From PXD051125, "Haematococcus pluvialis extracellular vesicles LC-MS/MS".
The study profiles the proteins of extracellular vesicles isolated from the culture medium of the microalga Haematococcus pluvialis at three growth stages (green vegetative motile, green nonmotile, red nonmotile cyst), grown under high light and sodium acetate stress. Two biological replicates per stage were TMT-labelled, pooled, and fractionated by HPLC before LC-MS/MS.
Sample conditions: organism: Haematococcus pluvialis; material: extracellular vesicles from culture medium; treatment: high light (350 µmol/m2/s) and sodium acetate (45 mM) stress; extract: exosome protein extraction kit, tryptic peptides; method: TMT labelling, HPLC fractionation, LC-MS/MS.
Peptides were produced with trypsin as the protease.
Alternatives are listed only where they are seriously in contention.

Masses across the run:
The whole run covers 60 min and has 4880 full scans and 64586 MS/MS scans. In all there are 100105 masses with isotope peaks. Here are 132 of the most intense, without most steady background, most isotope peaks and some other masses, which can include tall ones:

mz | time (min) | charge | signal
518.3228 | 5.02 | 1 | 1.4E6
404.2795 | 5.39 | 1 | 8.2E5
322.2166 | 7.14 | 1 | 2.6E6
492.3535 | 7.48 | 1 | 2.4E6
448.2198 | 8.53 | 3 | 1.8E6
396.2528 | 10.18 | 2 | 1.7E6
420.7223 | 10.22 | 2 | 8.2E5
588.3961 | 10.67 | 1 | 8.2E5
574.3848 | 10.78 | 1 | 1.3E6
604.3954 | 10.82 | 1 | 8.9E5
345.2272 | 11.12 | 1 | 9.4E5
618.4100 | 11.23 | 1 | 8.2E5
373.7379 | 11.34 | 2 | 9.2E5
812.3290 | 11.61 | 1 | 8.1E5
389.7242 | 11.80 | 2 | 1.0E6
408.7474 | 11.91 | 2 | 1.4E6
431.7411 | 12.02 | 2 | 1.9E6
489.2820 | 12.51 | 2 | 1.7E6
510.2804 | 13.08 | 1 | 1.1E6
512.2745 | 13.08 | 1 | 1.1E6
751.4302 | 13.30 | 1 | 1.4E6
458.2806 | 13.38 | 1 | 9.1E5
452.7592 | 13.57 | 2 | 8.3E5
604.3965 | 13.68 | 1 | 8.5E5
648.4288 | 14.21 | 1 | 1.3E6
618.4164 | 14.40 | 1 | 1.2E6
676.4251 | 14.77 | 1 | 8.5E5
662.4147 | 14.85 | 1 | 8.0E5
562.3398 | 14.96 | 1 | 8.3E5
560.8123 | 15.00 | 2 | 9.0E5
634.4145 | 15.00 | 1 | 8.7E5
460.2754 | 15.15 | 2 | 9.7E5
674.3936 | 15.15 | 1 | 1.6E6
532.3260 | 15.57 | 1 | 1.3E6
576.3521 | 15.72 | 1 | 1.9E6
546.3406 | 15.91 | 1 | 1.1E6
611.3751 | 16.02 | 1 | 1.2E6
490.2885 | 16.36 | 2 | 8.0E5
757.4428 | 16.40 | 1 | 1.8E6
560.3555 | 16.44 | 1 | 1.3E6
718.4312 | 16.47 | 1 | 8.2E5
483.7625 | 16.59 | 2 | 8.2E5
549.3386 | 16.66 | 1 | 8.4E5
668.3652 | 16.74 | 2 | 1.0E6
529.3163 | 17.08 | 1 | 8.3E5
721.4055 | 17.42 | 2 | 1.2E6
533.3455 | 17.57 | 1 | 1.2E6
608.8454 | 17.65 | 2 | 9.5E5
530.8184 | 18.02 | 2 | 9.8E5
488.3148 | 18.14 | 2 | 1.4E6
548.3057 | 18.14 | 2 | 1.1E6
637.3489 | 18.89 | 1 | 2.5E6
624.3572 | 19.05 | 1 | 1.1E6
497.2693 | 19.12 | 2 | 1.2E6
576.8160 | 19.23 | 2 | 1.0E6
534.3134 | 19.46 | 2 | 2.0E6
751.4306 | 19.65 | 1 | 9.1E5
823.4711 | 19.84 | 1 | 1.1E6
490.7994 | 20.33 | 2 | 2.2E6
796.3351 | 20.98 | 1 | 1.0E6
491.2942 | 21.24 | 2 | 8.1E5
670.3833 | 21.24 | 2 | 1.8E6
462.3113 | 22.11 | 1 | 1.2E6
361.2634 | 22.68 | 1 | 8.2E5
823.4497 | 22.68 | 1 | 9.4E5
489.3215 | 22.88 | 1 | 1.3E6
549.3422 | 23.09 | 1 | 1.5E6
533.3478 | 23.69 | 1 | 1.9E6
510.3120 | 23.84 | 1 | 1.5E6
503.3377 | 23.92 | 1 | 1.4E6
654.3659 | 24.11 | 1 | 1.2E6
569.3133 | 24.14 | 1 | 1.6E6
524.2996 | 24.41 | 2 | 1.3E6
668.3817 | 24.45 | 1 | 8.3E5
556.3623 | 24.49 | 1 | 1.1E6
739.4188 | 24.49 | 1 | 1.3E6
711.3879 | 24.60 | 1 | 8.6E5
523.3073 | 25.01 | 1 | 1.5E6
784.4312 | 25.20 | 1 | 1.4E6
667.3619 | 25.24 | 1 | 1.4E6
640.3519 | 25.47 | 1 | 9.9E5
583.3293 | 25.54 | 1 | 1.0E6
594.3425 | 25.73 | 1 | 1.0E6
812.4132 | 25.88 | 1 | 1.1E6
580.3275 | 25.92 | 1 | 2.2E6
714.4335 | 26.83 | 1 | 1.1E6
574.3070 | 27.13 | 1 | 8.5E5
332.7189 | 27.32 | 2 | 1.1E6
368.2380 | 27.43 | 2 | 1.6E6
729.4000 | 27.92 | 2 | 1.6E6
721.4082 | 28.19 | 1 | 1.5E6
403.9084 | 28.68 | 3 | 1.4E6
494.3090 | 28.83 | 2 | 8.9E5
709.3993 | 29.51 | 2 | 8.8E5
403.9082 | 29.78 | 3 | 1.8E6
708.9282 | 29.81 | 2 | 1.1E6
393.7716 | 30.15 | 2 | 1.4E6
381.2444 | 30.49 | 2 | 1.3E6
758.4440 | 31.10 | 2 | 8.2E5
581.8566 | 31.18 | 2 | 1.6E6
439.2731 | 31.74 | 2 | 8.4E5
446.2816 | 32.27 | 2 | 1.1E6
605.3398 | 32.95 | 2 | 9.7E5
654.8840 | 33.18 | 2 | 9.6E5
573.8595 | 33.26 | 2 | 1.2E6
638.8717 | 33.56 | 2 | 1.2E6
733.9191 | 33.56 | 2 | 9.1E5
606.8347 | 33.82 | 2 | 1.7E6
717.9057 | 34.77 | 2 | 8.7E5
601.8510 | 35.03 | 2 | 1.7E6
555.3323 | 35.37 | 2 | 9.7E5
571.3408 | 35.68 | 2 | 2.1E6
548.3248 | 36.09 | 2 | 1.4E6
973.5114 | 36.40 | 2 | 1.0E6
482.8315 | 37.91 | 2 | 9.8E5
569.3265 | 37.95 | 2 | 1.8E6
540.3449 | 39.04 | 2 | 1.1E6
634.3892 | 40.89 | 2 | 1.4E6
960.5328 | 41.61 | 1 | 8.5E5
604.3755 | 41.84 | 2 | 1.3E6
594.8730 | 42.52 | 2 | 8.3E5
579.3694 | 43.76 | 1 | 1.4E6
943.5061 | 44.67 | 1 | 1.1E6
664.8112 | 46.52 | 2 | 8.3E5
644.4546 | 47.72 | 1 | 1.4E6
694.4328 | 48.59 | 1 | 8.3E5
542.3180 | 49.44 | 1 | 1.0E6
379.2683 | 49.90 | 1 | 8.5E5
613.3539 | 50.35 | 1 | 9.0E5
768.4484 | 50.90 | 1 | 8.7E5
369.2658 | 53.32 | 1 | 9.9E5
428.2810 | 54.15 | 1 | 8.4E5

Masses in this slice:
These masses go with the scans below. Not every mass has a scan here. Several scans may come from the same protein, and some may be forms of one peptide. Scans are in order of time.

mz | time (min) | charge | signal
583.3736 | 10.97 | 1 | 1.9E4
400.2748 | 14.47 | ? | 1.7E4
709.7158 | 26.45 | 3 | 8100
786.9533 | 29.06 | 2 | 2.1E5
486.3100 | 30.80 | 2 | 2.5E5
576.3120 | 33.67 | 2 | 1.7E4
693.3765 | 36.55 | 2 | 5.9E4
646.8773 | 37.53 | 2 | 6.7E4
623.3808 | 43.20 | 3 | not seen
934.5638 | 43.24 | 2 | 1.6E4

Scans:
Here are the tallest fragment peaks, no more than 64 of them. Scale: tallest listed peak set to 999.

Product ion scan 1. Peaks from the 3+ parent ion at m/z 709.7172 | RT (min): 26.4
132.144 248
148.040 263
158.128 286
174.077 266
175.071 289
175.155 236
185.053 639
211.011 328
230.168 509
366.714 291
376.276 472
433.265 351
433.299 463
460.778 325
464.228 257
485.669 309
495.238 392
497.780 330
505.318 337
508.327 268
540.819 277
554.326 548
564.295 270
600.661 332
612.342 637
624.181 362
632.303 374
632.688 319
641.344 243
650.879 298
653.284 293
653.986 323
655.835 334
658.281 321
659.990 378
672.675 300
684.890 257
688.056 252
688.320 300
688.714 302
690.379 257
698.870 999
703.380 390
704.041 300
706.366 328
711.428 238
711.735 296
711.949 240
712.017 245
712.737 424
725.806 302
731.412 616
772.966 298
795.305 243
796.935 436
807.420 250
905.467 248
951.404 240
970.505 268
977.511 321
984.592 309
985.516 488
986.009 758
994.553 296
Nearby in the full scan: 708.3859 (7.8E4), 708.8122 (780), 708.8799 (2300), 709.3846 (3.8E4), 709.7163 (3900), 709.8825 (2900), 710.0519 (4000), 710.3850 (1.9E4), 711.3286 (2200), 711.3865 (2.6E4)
Potential peptides:
  [TMT6plex]-K[TMT6plex]YDEIDSSPEEK[TMT6plex] [99%]
Peak annotations: 698.870 = b8(2+), 731.412 = y4, 554.326 = b5(2+), 230.168 = whole tag, 376.276 = y1, 433.265 = b3(2+), 505.318 = y2, 497.780 = b4(2+), 704.041 = precursor-NH3(3+), 994.553 = b4, 905.467 = y6

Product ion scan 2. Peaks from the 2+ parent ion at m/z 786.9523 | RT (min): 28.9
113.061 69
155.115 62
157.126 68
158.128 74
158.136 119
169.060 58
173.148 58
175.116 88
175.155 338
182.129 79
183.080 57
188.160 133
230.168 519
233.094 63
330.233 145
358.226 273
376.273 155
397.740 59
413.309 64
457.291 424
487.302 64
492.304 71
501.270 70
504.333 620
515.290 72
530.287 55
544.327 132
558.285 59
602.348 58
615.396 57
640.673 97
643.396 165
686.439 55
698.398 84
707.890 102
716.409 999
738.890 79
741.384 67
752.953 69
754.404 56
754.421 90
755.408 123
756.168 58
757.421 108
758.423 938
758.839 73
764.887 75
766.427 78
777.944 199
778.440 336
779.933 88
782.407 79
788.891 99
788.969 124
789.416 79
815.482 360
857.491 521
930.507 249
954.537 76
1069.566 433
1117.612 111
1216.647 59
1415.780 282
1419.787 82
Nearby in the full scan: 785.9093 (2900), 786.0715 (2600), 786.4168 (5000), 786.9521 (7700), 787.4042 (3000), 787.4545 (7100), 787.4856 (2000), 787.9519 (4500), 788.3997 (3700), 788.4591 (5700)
Potential peptides:
  [TMT6plex]-QVSVDVPDQK[TMT6plex] [99%]
Peak annotations: 716.409 = y4, 758.423 = b5, 504.333 = y2, 857.491 = b6, 230.168 = whole tag, 1069.566 = b8, 457.291 = b2, 815.482 = y5, 778.440 = precursor-NH3(2+), 358.226 = b1, 930.507 = y6, 777.944 = precursor-H2O(2+), 643.396 = b4, 376.273 = y1, 330.233 = a1, 544.327 = b3, 698.398 = y4-H2O, 954.537 = b7, 515.290 = y7(2+), 741.384 = b5-NH3, 487.302 = y2-NH3, 615.396 = a4

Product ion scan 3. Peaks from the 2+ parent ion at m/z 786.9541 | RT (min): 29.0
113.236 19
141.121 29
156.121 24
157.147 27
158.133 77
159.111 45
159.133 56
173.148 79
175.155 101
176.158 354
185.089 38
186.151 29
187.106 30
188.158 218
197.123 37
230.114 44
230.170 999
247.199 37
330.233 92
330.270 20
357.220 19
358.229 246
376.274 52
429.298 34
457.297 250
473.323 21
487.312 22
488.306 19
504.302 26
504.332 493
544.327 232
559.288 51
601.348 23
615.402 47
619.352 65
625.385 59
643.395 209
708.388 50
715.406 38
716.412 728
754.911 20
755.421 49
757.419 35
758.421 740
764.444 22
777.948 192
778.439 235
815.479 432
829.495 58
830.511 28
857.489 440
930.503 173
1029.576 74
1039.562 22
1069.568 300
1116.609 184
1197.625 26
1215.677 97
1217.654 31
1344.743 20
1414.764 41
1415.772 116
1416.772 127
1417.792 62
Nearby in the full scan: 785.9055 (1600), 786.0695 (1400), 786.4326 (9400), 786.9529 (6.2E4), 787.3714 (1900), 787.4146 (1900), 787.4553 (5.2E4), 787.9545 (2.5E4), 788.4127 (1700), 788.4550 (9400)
The same precursor as scan 2 and at about the same time. The peaks in common include that scan's b5, b6, b8, y1, y2, y4, y5 and y6.
Potential peptides:
  [TMT6plex]-QVSVDVPDQK[TMT6plex] [99%]
Peak annotations: 230.170 = whole tag, 758.421 = b5, 716.412 = y4, 504.332 = y2, 857.489 = b6, 815.479 = y5, 1069.568 = b8, 457.297 = b2, 358.229 = b1, 778.439 = precursor-NH3(2+), 544.327 = b3, 643.395 = b4, 777.948 = precursor-H2O(2+), 1116.609 = y8, 930.503 = y6, 1215.677 = y9, 330.233 = a1, 1029.576 = y7, 625.385 = b4-H2O, 829.495 = a6, 376.274 = y1, 615.402 = a4, 159.111 = VS-CO internal, 429.298 = a2, 187.106 = VS internal, 1197.625 = b9, 601.348 = y3-H2O

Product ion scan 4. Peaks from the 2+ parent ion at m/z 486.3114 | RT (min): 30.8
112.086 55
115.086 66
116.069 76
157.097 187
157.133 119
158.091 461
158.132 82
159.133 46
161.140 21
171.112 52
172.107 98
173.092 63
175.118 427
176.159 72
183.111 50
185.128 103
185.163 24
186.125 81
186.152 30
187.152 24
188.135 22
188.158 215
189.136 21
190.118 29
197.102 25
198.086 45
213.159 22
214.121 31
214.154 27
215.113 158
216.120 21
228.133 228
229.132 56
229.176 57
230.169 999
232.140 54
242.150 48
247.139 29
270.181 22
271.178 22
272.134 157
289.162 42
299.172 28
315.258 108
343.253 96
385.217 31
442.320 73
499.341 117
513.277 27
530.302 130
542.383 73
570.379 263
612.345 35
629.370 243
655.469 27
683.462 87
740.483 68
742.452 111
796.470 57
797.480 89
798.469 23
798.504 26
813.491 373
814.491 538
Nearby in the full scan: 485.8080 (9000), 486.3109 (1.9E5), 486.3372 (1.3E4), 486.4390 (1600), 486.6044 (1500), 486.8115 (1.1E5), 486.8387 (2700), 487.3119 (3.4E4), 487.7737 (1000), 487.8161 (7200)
Potential peptides:
  [TMT6plex]-IVGALGGR [99%]
Peak annotations: 230.169 = whole tag, 158.091 = y1-NH3, 175.118 = y1, 570.379 = b4, 629.370 = y7, 228.133 = VGA internal, 215.113 = y2-NH3, 272.134 = y3-NH3, 530.302 = y6, 499.341 = b3, 315.258 = a1, 343.253 = b1, 683.462 = b5, 542.383 = a4, 442.320 = b2, 740.483 = b6, 112.086 = immonium R-NH3, 232.140 = y2, 242.150 = GAL internal, 289.162 = y3, 612.345 = y7-NH3, 385.217 = y4-NH3, 299.172 = GALG internal, 513.277 = y6-NH3, 655.469 = a5

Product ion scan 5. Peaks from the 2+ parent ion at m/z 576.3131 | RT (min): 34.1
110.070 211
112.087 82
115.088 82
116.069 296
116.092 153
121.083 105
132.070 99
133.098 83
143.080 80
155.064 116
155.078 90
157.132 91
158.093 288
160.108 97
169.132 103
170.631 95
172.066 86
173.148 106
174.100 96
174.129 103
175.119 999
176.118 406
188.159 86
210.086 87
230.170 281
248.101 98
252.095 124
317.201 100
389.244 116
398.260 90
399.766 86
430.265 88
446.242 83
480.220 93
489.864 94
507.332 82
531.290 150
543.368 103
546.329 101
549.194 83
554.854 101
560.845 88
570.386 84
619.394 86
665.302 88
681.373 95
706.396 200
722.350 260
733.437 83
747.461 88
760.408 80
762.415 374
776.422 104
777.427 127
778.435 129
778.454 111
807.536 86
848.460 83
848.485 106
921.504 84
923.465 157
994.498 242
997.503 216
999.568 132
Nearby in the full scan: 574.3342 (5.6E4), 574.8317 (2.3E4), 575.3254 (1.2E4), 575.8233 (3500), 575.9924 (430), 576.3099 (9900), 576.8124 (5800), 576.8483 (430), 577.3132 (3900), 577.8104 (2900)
Potential peptides:
  [TMT6plex]-SLFEAAER [85%]
Peak annotations: 175.119 = y1, 158.093 = y1-NH3, 230.170 = whole tag, 722.350 = y6, 706.396 = b4, 778.435 = b5+i, 777.427 = b5, 317.201 = b1, 446.242 = y4, 848.460 = b6, 112.087 = immonium R-NH3

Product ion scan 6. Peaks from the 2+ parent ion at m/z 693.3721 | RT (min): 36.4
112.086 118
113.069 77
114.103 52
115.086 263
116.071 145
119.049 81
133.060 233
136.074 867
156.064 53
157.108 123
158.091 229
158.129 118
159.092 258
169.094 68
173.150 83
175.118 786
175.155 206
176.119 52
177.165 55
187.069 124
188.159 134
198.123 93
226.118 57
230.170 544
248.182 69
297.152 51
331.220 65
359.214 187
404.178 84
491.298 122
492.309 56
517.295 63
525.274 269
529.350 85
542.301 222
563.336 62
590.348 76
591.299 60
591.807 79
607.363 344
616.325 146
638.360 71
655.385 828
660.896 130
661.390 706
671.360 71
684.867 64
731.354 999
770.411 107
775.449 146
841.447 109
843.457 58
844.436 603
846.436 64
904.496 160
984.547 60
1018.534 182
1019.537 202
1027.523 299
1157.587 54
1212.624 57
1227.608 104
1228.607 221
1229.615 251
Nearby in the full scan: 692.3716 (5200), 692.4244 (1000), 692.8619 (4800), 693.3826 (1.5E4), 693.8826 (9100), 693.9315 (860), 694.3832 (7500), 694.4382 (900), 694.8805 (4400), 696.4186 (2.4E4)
Potential peptides:
  [TMT6plex]-EWADLPQAAR [99%]
Peak annotations: 731.354 = b4, 655.385 = y6, 175.118 = y1, 844.436 = b5, 230.170 = whole tag, 1027.523 = y9, 525.274 = y5-NH3, 159.092 = immonium W, 158.091 = y1-NH3, 542.301 = y5, 359.214 = b1, 616.325 = b3, 187.069 = AD internal, 157.108 = y1-H2O, 112.086 = immonium R-NH3, 841.447 = y8, 770.411 = y7, 198.123 = PQ-CO internal, 638.360 = y6-NH3, 331.220 = a1, 517.295 = a2, 226.118 = PQ internal, 176.119 = y1+i, 297.152 = PQA internal

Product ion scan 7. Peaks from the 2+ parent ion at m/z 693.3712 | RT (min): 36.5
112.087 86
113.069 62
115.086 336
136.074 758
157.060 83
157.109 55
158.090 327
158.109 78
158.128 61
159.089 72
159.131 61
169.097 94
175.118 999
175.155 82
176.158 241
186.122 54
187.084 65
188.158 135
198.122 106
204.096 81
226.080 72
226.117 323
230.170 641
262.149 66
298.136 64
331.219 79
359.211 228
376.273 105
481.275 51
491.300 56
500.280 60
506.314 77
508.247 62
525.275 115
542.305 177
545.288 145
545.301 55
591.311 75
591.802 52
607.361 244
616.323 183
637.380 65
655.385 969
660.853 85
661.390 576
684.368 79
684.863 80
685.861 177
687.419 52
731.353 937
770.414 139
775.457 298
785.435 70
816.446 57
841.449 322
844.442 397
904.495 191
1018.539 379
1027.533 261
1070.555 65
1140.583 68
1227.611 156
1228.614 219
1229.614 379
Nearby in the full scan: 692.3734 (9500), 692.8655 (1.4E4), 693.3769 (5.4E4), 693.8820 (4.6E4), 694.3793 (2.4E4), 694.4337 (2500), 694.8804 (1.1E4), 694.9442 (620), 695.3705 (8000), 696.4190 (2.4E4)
Same precursor as scan 6 and at about the same time. The peaks in common include that scan's b4, b5, y1, y5, y6, y7, y8 and y9.
Potential peptides:
  [TMT6plex]-EWADLPQAAR [99%]
Peak annotations: 175.118 = y1, 655.385 = y6, 731.353 = b4, 230.170 = whole tag, 844.442 = b5, 158.090 = y1-NH3, 226.117 = PQ internal, 841.449 = y8, 1027.533 = y9, 359.211 = b1, 616.323 = b3, 542.305 = y5, 545.288 = b2, 770.414 = y7, 525.275 = y5-NH3, 198.122 = PQ-CO internal, 112.087 = immonium R-NH3, 684.863 = precursor-NH3(2+), 684.368 = precursor-H2O(2+), 331.219 = a1, 159.089 = immonium W, 1140.583 = b8, 816.446 = a5, 157.109 = y1-H2O

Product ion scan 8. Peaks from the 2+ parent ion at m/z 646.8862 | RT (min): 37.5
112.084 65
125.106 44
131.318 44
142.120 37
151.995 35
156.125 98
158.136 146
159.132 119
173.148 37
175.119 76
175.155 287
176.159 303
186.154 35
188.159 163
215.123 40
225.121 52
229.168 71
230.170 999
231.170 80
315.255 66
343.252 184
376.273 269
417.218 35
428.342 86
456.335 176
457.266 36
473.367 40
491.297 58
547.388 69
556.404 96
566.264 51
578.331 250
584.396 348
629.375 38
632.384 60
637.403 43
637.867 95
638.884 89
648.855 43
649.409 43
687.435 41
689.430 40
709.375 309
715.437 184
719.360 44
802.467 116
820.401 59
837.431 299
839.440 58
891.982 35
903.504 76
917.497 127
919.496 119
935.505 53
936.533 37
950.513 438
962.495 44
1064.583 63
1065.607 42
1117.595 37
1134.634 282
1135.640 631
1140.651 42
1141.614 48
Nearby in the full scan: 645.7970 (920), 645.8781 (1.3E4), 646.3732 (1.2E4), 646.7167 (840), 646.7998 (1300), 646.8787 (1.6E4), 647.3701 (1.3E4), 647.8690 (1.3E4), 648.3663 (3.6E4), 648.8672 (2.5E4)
Potential peptides:
  [TMT6plex]-LLQMSDK[TMT6plex] [99%]
Peak annotations: 230.170 = whole tag, 950.513 = y6, 584.396 = b3, 709.375 = y4, 837.431 = y5, 376.273 = y1, 578.331 = y3, 343.252 = b1, 715.437 = b4, 456.335 = b2, 917.497 = b6, 802.467 = b5, 556.404 = a3, 428.342 = a2, 315.255 = a1, 820.401 = y5-NH3, 491.297 = y2, 687.435 = a4

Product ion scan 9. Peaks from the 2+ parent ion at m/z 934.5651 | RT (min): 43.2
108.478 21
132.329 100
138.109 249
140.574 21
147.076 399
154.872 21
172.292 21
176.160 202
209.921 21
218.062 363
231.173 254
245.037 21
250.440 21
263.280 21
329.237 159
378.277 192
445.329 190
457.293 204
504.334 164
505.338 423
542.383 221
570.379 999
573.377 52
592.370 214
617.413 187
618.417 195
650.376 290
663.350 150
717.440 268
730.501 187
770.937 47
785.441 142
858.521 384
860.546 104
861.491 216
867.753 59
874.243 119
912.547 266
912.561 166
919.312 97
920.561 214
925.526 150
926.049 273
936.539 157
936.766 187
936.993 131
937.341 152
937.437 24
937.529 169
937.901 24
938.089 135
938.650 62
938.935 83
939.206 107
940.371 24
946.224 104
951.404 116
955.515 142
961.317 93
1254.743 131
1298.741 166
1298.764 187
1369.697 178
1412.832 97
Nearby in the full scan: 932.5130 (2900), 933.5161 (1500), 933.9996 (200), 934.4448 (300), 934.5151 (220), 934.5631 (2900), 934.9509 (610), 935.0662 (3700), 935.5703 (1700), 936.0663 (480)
Potential peptides:
  [TMT6plex]-VQLPGTSPELLQK[TMT6plex] [99%]
Peak annotations: 570.379 = b3, 926.049 = precursor-NH3(2+), 912.547 = b7, 542.383 = a3, 457.293 = b2, 617.413 = y3, 730.501 = y4, 1298.741 = y10, 504.334 = y2, 329.237 = b1

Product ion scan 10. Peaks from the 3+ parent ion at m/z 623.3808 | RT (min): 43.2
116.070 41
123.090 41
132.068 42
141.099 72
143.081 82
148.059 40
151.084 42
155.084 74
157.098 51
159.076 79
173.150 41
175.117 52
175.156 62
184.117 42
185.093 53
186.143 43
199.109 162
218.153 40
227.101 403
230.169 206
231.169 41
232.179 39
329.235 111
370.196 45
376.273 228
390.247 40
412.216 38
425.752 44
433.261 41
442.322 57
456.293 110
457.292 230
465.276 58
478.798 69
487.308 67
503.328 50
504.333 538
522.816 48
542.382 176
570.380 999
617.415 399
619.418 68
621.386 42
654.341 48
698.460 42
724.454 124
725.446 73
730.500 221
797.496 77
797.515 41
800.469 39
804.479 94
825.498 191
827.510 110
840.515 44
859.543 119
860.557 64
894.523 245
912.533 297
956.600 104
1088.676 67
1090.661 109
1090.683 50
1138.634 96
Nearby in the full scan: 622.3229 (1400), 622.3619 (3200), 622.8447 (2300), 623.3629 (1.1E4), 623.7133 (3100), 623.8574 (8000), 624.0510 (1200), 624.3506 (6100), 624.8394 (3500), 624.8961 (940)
The same neutral mass as scan 9, in a different charge state and at about the same time. Shared peaks include that scan's b1, b2, b3, b7, y2, y3 and y4.
Potential peptides:
  [TMT6plex]-VQLPGTSPELLQK[TMT6plex] [99%]
Peak annotations: 570.380 = b3, 504.333 = y2, 227.101 = PE internal, 617.415 = y3, 912.533 = b7, 894.523 = b7-H2O, 457.292 = b2, 376.273 = y1, 730.500 = y4, 230.169 = whole tag, 825.498 = b6, 542.382 = a3, 199.109 = PE-CO internal, 724.454 = b5, 859.543 = y5, 329.235 = b1, 956.600 = y6, 1138.634 = b9, 159.076 = GT internal, 478.798 = y6(2+), 487.308 = y2-NH3, 185.093 = SP internal, 157.098 = SP-CO internal

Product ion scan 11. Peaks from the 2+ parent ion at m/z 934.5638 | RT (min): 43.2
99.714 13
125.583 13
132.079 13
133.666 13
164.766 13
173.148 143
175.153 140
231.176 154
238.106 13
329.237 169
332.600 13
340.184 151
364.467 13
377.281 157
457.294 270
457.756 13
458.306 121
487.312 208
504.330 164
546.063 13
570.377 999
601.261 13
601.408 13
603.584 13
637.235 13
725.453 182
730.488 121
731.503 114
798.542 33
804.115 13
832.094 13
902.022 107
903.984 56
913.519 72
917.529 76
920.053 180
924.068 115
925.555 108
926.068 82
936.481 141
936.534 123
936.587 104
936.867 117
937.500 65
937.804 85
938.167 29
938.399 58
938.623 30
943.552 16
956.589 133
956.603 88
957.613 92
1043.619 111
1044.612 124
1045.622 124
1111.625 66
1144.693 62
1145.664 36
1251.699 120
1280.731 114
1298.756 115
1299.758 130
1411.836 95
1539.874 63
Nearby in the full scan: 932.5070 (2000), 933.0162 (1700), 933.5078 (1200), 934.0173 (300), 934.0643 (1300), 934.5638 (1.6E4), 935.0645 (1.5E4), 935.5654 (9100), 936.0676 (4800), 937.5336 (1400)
Same precursor as scan 9 and at about the same time. The peaks in common include that scan's b1, b2, b3, y2, y4 and y10.
Potential peptides:
  [TMT6plex]-VQLPGTSPELLQK[TMT6plex] [99%]
Peak annotations: 570.377 = b3, 457.294 = b2, 487.312 = y2-NH3, 329.237 = b1, 504.330 = y2, 340.184 = PEL internal, 1299.758 = y10+i, 730.488 = y4, 1251.699 = b10, 1298.756 = y10, 1280.731 = y10-H2O, 1043.619 = y7, 925.555 = precursor-H2O(2+), 1411.836 = y11, 957.613 = y6+i, 956.603 = y6, 926.068 = precursor-NH3(2+), 1539.874 = y12, 1144.693 = y8

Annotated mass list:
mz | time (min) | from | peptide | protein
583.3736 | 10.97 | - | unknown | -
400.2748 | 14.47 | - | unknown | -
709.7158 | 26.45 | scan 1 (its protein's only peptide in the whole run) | [TMT6plex]-K[TMT6plex]YDEIDSSPEEK[TMT6plex] | tufA (rests on one peptide)
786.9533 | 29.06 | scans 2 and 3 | [TMT6plex]-QVSVDVPDQK[TMT6plex] | Membrane AAA-metalloprotease (A0A699YU61)
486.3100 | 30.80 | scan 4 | [TMT6plex]-IVGALGGR | Membrane AAA-metalloprotease (A0A699YU61)
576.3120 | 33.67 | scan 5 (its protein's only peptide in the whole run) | [TMT6plex]-SLFEAAER | Uncharacterized protein (A0A6A0A781) (rests on one peptide)
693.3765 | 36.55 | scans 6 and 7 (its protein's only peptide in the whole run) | [TMT6plex]-EWADLPQAAR | IMP--aspartate ligase (A0A699YK69) (rests on one peptide)
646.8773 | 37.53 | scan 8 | [TMT6plex]-LLQMSDK[TMT6plex] | Proteasome subunit beta (A0A6A0A409)
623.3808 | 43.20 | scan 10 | [TMT6plex]-VQLPGTSPELLQK[TMT6plex] | Membrane AAA-metalloprotease (A0A699YU61)
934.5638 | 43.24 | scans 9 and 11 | [TMT6plex]-VQLPGTSPELLQK[TMT6plex] | Membrane AAA-metalloprotease (A0A699YU61)

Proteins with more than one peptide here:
- Scans 2, 3, 4, 9, 10 and 11: 3 peptides of Membrane AAA-metalloprotease (HaLaN_01213, A0A699YU61, Haematococcus lacustris). These scans cover residues 130-142, 385-394 and 550-557 of its 709 residues.